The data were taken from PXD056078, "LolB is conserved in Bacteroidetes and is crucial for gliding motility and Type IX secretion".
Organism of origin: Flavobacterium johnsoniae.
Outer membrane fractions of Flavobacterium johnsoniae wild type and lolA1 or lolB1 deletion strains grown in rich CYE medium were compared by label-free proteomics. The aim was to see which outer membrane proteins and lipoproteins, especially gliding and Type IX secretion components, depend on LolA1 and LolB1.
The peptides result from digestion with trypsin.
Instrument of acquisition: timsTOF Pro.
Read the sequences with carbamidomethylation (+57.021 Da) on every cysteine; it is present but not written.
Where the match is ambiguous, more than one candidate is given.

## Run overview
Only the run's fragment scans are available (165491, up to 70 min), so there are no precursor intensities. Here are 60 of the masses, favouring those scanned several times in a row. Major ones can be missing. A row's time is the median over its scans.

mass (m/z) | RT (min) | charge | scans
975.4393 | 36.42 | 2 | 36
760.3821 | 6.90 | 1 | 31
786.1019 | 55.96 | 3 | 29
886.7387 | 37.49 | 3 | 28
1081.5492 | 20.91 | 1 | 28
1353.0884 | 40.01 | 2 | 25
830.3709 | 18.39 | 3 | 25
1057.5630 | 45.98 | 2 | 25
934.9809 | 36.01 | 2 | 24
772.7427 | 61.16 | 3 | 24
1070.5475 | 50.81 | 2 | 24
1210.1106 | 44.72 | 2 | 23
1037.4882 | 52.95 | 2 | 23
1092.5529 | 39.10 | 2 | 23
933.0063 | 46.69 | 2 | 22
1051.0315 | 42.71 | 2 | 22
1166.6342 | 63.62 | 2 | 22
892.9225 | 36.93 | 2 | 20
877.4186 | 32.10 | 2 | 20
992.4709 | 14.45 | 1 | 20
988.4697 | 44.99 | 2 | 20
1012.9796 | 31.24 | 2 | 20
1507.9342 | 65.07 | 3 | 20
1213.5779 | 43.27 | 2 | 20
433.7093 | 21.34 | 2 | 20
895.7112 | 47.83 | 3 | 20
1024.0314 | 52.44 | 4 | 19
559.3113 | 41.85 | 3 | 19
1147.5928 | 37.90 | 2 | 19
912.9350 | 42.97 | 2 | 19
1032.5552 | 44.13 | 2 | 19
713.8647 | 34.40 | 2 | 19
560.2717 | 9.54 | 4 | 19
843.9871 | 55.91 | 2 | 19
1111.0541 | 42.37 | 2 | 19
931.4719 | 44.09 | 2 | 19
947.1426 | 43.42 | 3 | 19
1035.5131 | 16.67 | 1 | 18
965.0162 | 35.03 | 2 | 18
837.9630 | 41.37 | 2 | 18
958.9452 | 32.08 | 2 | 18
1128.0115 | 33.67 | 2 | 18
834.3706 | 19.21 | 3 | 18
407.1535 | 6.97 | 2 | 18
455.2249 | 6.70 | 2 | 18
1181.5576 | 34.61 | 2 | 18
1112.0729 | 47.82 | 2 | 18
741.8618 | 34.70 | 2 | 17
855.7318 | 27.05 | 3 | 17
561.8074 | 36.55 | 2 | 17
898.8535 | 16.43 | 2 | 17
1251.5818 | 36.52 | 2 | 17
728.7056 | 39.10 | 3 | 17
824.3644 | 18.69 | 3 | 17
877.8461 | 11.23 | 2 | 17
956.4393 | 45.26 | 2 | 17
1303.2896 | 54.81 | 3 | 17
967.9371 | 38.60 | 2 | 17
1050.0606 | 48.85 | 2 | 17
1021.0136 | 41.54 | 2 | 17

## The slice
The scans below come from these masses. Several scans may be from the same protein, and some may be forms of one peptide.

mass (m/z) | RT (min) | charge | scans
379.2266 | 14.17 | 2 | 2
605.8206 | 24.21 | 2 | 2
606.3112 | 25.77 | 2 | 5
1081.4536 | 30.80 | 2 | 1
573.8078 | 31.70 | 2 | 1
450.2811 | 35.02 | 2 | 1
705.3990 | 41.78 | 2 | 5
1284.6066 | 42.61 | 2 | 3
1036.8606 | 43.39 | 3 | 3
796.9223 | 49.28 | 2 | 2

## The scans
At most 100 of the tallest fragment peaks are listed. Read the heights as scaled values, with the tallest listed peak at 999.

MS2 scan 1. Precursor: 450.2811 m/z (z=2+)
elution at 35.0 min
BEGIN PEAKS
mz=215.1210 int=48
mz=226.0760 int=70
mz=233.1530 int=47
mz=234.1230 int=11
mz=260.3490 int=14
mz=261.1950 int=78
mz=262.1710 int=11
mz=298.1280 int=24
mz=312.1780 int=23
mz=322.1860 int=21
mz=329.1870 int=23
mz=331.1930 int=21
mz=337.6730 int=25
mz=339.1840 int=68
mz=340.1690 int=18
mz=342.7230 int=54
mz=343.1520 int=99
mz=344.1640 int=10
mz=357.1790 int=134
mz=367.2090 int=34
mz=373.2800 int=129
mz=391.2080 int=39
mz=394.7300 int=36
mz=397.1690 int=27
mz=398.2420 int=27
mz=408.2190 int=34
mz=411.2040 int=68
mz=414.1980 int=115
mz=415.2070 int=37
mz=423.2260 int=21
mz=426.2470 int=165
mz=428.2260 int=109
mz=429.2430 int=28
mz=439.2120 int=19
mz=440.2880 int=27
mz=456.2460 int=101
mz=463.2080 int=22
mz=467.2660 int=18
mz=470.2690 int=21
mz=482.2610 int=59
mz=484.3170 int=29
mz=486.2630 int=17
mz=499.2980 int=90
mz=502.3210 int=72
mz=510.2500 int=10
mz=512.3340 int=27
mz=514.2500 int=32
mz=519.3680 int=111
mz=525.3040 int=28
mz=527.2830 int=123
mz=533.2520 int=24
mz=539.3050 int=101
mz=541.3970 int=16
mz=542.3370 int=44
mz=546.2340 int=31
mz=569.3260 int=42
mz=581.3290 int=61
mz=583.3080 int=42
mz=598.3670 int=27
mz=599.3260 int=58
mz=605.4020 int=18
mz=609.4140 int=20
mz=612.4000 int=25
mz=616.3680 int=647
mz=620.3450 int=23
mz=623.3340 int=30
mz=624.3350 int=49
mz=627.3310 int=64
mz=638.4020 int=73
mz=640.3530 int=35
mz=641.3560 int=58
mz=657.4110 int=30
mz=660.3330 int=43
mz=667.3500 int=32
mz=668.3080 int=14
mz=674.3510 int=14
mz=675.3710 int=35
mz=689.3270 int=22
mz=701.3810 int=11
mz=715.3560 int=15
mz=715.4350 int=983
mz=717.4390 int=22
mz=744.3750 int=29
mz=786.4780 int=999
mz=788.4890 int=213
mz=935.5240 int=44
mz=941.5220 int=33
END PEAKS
Proposed sequence: LAVNEILK
ID confidence: 0.99
Fragment ions: y7+ 786.48 | y6+ 715.44 | y5+ 616.37 | internal NEI 357.18 | y3+ 373.28 | b5+ 527.28 | internal AVNE 414.20 | internal VNEI 456.25 | y4+ 502.32 | b6-NH3+ 623.33 | y4-H2O+ 484.32 | y5-H2O+ 598.37 | b4+ 398.24 | b5-NH3+ 510.25

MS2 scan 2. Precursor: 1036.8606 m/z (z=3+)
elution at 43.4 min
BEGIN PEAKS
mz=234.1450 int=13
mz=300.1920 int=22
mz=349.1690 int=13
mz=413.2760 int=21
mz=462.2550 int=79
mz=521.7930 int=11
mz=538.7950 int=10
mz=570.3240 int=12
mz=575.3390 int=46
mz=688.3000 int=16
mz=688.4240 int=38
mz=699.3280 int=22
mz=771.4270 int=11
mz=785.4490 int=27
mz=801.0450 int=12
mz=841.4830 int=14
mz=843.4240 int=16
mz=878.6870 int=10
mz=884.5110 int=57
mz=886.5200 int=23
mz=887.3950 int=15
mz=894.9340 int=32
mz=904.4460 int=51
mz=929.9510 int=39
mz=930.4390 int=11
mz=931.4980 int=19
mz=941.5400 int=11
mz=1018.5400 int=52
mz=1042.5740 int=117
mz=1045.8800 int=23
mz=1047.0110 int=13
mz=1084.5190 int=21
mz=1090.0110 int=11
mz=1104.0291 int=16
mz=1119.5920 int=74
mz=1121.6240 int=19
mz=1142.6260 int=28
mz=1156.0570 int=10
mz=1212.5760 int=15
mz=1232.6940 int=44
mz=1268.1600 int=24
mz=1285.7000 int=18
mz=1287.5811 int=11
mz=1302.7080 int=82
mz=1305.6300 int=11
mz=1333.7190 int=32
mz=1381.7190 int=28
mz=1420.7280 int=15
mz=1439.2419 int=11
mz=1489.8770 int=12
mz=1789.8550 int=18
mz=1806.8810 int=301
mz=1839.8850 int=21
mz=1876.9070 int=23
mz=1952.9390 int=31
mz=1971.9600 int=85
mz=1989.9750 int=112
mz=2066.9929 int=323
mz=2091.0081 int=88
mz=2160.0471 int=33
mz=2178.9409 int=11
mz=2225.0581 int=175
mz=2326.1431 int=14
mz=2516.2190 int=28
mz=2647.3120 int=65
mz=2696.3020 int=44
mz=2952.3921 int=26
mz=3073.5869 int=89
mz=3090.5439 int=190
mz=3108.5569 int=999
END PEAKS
Proposed sequence: SLVIKDEVGTPYPCESTITSDQLILDSK
ID confidence: 0.99
Fragment ions: p+ 3108.56 | y18+ 2066.99 | y16+ 1806.88 | y20+ 2225.06 | b10+ 1042.57 | b18+ 1989.98 | b19+ 2091.01 | b18-H2O+ 1971.96 | b12+ 1302.71 | y4+ 462.26 | y10+ 1119.59 | b24+ 2647.31 | b8+ 884.51 | y9+ 1018.54 | y5+ 575.34 | y24+ 2696.30 | b17-H2O++ 929.95 | y6+ 688.42 | b20-H2O+ 2160.05 | y12+ 1333.72 | y16-H2O++ 894.93 | y17-NH3+ 1952.94 | b13-H2O+ 1381.72 | b23-H2O+ 2516.22 | b7+ 785.45 | b17+ 1876.91 | b3+ 300.19 | y19++ 1084.52 | b4+ 413.28 | b11-H2O+ 1121.62 | y8+ 931.50 | y16-NH3+ 1789.86 | internal PCESTI 688.30 | y20-H2O++ 1104.03 | y3+ 349.17 | y2+ 234.15 | b11++ 570.32 | b10++ 521.79 | b9+ 941.54 | b17-NH3++ 930.44

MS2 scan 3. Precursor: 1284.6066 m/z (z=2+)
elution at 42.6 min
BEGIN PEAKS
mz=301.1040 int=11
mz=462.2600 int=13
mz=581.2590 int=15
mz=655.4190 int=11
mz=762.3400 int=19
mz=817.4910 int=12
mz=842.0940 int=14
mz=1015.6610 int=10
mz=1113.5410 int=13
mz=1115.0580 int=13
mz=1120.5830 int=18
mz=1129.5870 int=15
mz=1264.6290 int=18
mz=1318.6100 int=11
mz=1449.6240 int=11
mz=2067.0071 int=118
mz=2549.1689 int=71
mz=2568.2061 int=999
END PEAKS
Against scan 2, this peptide measures about 540.36 Da lighter. Recurring here: that scan's y4+ and y18+. Shifted by that mass: that scan's b12+ to 762.34 (b7+ here), b18+ to 1449.62 (b13+ here).
Proposed sequence: DEVGTPYPCESTITSDQLILDSK
ID confidence: 0.60
Fragment ions: p+ 2568.21 | y18+ 2067.01 | b7+ 762.34 | b6-H2O+ 581.26 | y4+ 462.26 | b13+ 1449.62

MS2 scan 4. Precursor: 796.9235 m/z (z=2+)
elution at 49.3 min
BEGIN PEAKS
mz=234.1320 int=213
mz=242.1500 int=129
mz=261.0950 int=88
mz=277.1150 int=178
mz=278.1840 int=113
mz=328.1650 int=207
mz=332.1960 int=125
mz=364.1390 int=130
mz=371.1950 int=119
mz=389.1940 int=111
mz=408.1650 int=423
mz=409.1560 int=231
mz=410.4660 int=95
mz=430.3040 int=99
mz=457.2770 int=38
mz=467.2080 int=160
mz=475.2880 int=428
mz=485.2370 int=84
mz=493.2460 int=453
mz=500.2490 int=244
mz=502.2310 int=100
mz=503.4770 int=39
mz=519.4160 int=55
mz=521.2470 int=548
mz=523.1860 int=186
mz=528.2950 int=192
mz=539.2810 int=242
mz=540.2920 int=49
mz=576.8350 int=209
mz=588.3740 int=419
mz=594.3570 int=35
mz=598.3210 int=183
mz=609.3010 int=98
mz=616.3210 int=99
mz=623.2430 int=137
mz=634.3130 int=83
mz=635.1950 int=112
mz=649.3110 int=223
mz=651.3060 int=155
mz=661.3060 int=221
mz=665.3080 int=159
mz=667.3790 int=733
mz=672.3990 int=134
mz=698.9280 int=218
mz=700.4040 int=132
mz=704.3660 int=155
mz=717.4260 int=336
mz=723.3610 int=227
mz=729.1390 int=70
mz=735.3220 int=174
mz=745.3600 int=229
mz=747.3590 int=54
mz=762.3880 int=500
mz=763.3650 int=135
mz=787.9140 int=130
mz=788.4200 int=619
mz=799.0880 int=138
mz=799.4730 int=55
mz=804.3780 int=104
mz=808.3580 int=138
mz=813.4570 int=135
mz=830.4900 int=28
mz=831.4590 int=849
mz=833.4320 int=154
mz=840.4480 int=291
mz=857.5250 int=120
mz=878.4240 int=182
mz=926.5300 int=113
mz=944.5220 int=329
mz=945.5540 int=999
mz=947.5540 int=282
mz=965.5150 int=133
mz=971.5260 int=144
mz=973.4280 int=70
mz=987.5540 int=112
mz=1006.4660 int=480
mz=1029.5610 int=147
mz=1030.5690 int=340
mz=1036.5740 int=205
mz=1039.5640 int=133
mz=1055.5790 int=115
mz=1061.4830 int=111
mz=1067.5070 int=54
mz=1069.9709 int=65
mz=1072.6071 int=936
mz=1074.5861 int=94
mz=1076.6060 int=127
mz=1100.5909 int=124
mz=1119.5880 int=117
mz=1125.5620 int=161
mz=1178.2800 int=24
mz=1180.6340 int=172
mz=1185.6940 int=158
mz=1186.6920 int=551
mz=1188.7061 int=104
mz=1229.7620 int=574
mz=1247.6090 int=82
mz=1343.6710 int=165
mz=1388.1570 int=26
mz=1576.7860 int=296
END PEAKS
Proposed sequence: MEFLQLNELQLSK
ID confidence: 0.99
Fragment ions: y9+ 1072.61 | y7+ 831.46 | p-NH3++ 788.42 | b4+ 521.25 | b6+ 762.39 | y4+ 475.29 | b3+ 408.17 | y5+ 588.37 | y6+ 717.43 | b6-NH3+ 745.36 | b5+ 649.31 | y9-NH3++ 528.30 | y10+ 1185.69 | y7-H2O+ 813.46 | y6-NH3+ 700.40 | p-H2O++ 787.91 | internal ELQ 371.20 | y9-NH3+ 1055.58 | y8-H2O+ 926.53 | b2+ 261.10 | internal QLNE 485.24 | y4-H2O+ 457.28

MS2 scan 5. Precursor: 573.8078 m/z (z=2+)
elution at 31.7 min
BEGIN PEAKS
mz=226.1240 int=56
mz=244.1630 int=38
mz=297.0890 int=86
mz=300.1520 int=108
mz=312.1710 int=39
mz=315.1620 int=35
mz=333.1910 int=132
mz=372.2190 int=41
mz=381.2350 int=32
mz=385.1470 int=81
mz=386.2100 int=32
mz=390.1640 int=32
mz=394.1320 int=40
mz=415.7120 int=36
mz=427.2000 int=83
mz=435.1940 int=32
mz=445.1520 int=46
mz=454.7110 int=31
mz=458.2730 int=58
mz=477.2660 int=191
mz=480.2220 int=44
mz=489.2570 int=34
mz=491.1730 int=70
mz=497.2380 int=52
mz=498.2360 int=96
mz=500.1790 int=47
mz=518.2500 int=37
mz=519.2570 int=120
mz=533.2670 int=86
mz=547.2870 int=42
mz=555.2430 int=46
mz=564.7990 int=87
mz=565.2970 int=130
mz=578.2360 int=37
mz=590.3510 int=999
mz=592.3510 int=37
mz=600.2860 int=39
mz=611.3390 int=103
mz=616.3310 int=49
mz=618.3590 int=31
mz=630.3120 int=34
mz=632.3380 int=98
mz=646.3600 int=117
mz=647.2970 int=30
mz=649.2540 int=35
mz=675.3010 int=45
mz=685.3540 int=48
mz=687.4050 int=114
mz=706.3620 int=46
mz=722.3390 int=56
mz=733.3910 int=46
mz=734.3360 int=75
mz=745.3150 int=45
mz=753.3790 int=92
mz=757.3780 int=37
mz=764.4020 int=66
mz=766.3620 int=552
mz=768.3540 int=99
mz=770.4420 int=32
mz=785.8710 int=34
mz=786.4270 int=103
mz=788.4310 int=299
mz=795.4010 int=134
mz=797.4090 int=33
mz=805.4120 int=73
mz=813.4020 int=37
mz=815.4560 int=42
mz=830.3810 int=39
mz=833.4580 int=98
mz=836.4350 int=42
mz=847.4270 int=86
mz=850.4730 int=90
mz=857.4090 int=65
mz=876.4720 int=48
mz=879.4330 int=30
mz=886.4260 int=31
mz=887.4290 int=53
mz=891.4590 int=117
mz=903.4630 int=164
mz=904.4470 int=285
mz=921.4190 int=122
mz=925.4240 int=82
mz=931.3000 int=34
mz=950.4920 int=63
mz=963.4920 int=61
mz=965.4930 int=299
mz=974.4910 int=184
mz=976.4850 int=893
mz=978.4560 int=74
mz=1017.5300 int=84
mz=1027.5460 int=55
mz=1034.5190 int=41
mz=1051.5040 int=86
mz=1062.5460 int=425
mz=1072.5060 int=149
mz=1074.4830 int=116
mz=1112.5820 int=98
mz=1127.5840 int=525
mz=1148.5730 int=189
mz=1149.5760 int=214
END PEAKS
Proposed sequence: QLGNTIADWK picked at isotope +1
ID confidence: 0.90
Other candidates: GIPITEYEPK [0.05]
Fragment ions, assuming the first: y8+ 904.45 | b8-H2O+ 795.40 | y2+ 333.19 | y4+ 519.26 | y5+ 632.34 | y7+ 847.43 | y9+ 1017.53 | y8-NH3+ 887.43 | b5-NH3+ 497.24 | y6+ 733.39 | b8+ 813.40 | y8-H2O+ 886.43

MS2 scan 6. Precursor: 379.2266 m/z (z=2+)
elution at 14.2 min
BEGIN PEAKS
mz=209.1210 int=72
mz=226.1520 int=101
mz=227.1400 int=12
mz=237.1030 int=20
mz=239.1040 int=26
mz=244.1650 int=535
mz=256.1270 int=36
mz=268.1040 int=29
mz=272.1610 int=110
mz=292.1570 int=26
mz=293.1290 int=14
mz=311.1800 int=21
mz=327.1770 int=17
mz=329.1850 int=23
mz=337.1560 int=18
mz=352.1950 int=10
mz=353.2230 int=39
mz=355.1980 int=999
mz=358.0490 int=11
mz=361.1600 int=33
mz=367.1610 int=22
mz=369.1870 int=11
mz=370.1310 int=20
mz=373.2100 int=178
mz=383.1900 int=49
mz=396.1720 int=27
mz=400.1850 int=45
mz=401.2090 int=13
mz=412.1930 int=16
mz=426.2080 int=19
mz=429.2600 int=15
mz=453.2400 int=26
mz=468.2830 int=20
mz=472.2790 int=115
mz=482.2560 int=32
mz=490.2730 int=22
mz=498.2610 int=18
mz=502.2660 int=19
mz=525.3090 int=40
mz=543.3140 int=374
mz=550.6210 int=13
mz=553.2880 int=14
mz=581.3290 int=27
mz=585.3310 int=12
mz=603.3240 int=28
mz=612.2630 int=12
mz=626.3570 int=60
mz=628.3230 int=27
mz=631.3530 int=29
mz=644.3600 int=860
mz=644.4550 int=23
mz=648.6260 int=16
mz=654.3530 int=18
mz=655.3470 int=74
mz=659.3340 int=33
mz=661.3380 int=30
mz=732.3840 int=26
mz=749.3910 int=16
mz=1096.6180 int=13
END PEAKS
Proposed sequence: ITAVEPK
ID confidence: 0.99
Fragment ions: y3-H2O+ 355.20 | y6+ 644.36 | y2+ 244.17 | y5+ 543.31 | y3+ 373.21 | y4+ 472.28 | y5++ 272.16 | y6-H2O+ 626.36 | y5-H2O+ 525.31 | y2-NH3+ 227.14

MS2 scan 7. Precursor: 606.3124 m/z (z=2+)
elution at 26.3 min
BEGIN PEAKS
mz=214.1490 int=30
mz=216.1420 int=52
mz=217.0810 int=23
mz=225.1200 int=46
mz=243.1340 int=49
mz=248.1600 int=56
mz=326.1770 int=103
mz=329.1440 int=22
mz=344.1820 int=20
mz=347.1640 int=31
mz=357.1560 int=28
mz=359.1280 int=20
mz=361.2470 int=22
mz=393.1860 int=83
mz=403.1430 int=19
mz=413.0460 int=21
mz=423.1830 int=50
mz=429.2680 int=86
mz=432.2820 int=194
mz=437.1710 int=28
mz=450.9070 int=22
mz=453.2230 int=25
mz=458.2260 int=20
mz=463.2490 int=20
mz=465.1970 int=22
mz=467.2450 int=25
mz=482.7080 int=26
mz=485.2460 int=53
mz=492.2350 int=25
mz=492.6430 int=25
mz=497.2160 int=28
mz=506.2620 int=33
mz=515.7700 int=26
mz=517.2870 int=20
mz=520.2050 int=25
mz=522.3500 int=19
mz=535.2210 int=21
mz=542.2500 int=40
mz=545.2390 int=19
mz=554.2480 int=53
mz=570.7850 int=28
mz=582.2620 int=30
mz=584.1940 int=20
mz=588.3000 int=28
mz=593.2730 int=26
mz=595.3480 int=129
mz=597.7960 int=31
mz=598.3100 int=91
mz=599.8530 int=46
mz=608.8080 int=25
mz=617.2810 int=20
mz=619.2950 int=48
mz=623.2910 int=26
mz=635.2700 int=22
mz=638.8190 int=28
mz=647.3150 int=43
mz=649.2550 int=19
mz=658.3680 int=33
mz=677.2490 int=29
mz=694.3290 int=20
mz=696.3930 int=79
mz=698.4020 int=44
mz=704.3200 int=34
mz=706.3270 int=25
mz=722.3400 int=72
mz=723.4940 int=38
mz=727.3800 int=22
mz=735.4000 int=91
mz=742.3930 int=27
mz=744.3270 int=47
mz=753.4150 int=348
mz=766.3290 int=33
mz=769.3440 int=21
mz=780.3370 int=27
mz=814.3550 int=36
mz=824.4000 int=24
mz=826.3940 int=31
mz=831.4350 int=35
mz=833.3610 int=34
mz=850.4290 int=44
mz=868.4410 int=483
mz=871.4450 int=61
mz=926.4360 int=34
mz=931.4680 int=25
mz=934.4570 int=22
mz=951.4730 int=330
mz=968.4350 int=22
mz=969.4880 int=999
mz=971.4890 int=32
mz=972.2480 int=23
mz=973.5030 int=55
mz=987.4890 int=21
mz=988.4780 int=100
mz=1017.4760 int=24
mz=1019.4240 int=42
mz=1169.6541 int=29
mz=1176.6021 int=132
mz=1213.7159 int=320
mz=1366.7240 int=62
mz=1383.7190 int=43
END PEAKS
Proposed sequence: EITN[Deamidated]GTYALTK
ID confidence: 0.99
Fragment ions: y9+ 969.49 | y8+ 868.44 | y7+ 753.42 | y9-H2O+ 951.47 | y4+ 432.28 | y5+ 595.35 | y7-H2O+ 735.40 | y6+ 696.39 | y2+ 248.16 | y9++ 485.25 | b2+ 243.13 | y8-H2O+ 850.43 | b8-H2O+ 833.36 | p-NH3++ 597.80 | b7+ 780.34 | internal TN[Deamidated] 217.08 | y3+ 361.25 | b3+ 344.18 | b6+ 617.28

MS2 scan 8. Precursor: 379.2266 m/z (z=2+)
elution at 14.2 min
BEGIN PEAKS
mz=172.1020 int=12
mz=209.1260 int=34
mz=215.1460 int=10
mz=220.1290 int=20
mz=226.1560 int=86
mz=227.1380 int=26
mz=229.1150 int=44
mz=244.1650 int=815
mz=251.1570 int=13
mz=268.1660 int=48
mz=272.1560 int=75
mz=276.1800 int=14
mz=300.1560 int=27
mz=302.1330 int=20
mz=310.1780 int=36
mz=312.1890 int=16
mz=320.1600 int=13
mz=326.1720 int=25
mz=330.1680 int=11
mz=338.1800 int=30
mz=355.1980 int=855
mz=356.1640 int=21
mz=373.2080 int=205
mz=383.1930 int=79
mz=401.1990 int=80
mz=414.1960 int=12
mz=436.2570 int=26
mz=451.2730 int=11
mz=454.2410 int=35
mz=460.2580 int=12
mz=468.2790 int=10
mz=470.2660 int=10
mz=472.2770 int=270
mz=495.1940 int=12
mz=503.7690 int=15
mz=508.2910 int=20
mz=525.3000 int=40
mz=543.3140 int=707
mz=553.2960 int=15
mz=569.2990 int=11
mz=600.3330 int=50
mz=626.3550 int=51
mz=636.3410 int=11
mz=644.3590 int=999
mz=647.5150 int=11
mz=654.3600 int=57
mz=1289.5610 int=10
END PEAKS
The same precursor as scan 6 and at about the same time. The peaks in common include that scan's y2+, y3+, y4+, y5+, y5++ and y6+.
Proposed sequence: ITAVEPK
ID confidence: 0.99
Fragment ions: y6+ 644.36 | y3-H2O+ 355.20 | y2+ 244.17 | y5+ 543.31 | y4+ 472.28 | y3+ 373.21 | y2-H2O+ 226.16 | y5++ 272.16 | y6-H2O+ 626.36 | b3-H2O+ 268.17 | y5-H2O+ 525.30 | internal AVE 300.16 | y2-NH3+ 227.14 | internal VEP 326.17

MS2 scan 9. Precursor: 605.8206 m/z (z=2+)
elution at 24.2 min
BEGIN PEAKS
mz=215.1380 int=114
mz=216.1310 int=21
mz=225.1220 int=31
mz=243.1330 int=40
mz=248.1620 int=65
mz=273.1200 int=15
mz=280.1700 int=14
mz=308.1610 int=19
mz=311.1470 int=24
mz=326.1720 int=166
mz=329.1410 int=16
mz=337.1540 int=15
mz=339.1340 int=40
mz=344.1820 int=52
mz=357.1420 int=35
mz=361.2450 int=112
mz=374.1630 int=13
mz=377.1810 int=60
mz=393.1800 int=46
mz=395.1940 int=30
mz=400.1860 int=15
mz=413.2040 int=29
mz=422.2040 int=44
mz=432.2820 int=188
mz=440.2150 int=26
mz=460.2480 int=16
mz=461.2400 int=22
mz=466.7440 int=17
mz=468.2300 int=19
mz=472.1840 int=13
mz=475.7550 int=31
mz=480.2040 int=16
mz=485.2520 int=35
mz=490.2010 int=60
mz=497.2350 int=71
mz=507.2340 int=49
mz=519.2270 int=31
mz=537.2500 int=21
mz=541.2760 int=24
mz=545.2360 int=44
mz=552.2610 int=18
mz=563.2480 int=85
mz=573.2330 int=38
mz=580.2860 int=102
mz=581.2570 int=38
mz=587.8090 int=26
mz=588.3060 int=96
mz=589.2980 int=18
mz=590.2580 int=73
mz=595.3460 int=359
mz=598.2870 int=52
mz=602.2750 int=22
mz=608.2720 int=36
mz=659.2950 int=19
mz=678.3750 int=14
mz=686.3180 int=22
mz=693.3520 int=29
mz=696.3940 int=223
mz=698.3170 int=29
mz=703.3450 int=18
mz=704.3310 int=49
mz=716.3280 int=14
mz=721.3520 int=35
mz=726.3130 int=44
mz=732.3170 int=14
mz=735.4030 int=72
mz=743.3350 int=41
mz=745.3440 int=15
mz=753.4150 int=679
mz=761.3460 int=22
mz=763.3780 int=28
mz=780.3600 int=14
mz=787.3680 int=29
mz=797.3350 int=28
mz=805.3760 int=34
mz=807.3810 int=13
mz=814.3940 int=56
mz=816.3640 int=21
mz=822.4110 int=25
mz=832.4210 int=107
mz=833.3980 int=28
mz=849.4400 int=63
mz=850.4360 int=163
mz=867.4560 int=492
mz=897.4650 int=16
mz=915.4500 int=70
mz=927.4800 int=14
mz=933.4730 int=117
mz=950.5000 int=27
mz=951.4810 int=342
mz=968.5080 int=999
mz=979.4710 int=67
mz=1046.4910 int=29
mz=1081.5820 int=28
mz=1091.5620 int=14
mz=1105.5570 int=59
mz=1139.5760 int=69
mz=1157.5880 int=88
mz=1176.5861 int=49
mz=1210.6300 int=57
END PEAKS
Compared with scan 7, the neutral mass is about 0.98 Da lighter. The peaks in common include scan 7's b2+, b3+, y2+, y3+, y4+, y5+, y6+ and y7+. Moved by the same mass: that scan's y8+ to 867.46, y9+ to 968.51.
Proposed sequence: EITNGTYALTK
ID confidence: 0.99
Fragment ions: y9+ 968.51 | y7+ 753.42 | y8+ 867.46 | y5+ 595.35 | y9-NH3+ 951.48 | y6+ 696.39 | y4+ 432.28 | b3-H2O+ 326.17 | y8-NH3+ 850.44 | a2+ 215.14 | y3+ 361.25 | y7-H2O+ 735.40 | b5-H2O+ 497.24 | y2+ 248.16 | y8-H2O+ 849.44 | p+ 1210.63 | b3+ 344.18 | b6-H2O+ 598.29 | internal GTYA 393.18 | b2+ 243.13 | b2-H2O+ 225.12 | y9-H2O++ 475.76 | y10+ 1081.58 | y9-H2O+ 950.50 | b4-H2O+ 440.22 | b7-H2O+ 761.35 | internal TNG 273.12

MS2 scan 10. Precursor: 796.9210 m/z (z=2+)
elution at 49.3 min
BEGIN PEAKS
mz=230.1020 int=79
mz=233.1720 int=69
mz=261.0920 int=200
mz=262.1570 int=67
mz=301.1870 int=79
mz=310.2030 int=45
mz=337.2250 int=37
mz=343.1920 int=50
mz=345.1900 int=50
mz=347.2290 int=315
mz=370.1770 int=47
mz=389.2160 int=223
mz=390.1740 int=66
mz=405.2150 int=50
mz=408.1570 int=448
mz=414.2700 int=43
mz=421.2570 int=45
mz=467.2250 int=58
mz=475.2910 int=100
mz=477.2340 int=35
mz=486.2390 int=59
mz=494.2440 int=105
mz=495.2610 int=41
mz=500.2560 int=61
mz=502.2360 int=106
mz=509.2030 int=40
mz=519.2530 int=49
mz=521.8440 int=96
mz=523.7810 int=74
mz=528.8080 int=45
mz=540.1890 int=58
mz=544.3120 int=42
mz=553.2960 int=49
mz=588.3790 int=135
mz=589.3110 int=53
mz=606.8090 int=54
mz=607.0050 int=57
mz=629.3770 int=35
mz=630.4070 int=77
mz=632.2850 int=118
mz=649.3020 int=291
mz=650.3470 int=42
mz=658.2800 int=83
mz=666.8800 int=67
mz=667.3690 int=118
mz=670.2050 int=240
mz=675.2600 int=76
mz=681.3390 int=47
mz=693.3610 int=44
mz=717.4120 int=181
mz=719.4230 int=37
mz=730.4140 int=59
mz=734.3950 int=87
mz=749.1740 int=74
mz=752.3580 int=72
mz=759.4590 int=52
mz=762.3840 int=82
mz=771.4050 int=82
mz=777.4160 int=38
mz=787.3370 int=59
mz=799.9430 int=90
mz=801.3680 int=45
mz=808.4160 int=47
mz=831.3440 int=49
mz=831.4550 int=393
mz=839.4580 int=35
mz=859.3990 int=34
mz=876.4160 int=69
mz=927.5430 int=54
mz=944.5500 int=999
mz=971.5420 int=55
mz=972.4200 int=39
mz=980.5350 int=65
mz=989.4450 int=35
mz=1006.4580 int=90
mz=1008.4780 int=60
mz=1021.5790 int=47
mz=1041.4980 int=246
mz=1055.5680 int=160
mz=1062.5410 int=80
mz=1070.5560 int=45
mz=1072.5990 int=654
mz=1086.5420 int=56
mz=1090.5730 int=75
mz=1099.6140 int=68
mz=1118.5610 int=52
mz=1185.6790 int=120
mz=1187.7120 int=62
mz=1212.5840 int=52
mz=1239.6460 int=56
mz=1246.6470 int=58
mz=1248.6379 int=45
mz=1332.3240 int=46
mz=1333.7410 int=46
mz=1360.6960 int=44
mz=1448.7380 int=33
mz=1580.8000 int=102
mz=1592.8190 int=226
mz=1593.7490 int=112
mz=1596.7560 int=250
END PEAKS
The same precursor as scan 4 and at about the same time. The peaks in common include scan 4's b5+, b6+, y4+, y5+, y6+, y7+, y9+ and y10+.
Proposed sequence: MEFLQLNELQLSK
ID confidence: 0.99
Fragment ions: y8+ 944.55 | y9+ 1072.60 | b3+ 408.16 | y7+ 831.46 | y3+ 347.23 | b5+ 649.30 | internal FLQ 389.22 | b2+ 261.09 | y6+ 717.41 | y9-NH3+ 1055.57 | y5+ 588.38 | y10+ 1185.68 | b5-NH3+ 632.29 | y4+ 475.29 | a6+ 734.40 | b6+ 762.38 | b7+ 876.42 | y11++ 666.88 | b9+ 1118.56 | b7-NH3+ 859.40

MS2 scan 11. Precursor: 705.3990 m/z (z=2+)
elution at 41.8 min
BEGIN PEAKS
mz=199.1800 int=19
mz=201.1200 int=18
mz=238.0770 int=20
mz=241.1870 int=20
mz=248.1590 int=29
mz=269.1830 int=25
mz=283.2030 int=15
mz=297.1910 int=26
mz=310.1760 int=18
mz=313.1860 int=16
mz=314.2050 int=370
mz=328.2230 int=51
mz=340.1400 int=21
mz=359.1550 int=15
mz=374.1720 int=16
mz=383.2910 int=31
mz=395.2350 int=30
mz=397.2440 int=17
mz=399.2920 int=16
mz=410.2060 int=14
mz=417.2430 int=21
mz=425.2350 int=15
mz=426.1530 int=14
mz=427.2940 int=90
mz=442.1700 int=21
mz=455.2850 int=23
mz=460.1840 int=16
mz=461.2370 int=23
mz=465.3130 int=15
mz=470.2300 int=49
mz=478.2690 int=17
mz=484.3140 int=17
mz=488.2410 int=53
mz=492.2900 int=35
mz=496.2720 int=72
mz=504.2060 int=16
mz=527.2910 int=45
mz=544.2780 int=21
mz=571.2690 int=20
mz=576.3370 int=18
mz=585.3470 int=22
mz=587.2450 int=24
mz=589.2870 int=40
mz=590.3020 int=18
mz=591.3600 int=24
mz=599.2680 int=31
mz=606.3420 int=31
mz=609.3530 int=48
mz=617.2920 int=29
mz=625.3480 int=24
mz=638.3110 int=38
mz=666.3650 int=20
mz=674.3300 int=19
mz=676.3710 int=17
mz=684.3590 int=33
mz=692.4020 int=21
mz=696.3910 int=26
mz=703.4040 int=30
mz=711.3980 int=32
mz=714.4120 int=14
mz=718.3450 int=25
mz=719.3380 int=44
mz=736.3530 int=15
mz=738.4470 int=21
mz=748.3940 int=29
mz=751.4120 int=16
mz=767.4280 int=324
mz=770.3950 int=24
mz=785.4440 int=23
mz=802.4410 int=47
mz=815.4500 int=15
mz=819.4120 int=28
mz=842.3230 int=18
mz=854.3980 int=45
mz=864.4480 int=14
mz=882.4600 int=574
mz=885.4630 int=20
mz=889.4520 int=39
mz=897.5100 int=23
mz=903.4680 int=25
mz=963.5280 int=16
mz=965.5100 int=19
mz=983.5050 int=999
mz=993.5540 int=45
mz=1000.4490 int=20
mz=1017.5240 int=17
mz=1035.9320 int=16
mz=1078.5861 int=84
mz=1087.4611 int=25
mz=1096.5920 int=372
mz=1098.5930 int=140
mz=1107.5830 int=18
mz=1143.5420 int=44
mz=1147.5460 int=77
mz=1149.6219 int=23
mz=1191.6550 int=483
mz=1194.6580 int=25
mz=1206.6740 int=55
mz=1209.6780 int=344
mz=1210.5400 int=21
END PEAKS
Proposed sequence: TVILTDGTLTFTK
ID confidence: 0.99
Fragment ions: y9+ 983.51 | y8+ 882.46 | y11-H2O+ 1191.66 | y10+ 1096.59 | b3+ 314.21 | y11+ 1209.68 | y7+ 767.43 | b4+ 427.29 | y10-H2O+ 1078.59 | y4+ 496.27 | internal ILT 328.22 | y5+ 609.35 | y3+ 395.24 | y2+ 248.16 | p-H2O++ 696.39 | b6-H2O+ 625.35 | y5-H2O+ 591.36 | y6-H2O+ 692.40 | y9-H2O+ 965.51 | b2+ 201.12 | y4-H2O+ 478.27 | y8-H2O+ 864.45

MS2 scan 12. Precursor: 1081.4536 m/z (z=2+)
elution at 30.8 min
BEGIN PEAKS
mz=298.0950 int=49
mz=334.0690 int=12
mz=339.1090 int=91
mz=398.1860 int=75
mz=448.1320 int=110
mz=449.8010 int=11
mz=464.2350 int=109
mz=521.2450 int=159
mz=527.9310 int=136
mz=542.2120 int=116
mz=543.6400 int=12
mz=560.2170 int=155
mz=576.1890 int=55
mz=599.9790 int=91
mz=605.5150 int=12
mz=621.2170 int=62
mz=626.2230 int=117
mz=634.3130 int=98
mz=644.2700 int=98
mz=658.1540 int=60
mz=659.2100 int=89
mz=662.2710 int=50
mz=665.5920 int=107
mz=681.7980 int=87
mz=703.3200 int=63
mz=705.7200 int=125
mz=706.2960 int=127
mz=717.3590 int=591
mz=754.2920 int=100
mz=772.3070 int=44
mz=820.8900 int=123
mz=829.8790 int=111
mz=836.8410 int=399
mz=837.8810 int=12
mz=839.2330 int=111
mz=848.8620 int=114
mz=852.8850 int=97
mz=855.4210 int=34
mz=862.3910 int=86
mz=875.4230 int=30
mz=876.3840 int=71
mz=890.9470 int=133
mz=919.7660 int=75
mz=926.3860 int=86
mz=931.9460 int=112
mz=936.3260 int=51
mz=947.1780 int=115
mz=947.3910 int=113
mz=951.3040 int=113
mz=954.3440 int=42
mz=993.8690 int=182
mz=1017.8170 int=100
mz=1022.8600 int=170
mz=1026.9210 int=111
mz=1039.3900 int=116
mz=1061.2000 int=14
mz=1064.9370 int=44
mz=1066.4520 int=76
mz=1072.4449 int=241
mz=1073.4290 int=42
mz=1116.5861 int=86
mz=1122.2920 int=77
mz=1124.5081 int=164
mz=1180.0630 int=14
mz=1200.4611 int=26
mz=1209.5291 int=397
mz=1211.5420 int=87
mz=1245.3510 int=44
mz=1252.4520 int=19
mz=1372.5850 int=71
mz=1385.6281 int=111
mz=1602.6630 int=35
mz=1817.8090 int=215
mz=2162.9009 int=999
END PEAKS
Proposed sequence: DDDTITEYSCSGTPVDCVK
ID confidence: 0.90
Fragment ions: y6+ 717.36 | y11+ 1209.53 | p-H2O++ 1072.44 | y4+ 521.25 | b5+ 560.22 | b5-H2O+ 542.21 | y12+ 1372.59 | b7-H2O+ 772.31 | y14+ 1602.66 | y8+ 875.42

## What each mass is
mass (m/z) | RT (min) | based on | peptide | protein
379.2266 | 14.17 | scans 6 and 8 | ITAVEPK | Lipocalin-like domain-containing protein (A0A1M5SW54)
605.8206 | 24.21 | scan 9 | EITNGTYALTK | Lipocalin-like domain-containing protein (A0A1M5SW54)
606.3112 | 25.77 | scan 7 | EITN[Deamidated]GTYALTK | Lipocalin-like domain-containing protein (A0A1M5SW54)
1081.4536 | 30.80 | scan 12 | DDDTITEYSCSGTPVDCVK | surE
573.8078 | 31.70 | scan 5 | QLGNTIADWK picked at isotope +1 | Peptidase S45, penicillin amidase (A5FMN7)
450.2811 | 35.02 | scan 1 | LAVNEILK | surE
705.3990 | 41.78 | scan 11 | TVILTDGTLTFTK | Lipocalin-like domain-containing protein (A0A1M5SW54)
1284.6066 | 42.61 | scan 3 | DEVGTPYPCESTITSDQLILDSK (uncertain) | Lipocalin-like domain-containing protein (A0A1M5SW54), if the peptide is right
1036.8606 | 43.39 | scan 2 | SLVIKDEVGTPYPCESTITSDQLILDSK | Lipocalin-like domain-containing protein (A0A1M5SW54)
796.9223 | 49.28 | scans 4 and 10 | MEFLQLNELQLSK | ruvC

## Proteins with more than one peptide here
- Scans 1 and 12: 2 peptides of 5'-nucleotidase SurE (surE, A5FK02). These scans cover residues 64-90 of its 259 residues.
- Scans 2, 6, 7, 8, 9 and 11: 4 peptides of Lipocalin-like domain-containing protein (SAMN05444388_110153, A0A1M5SW54). These scans cover residues 54-60, 69-81, 92-102 and 106-133 of its 143 residues. Scan 3 may belong here too.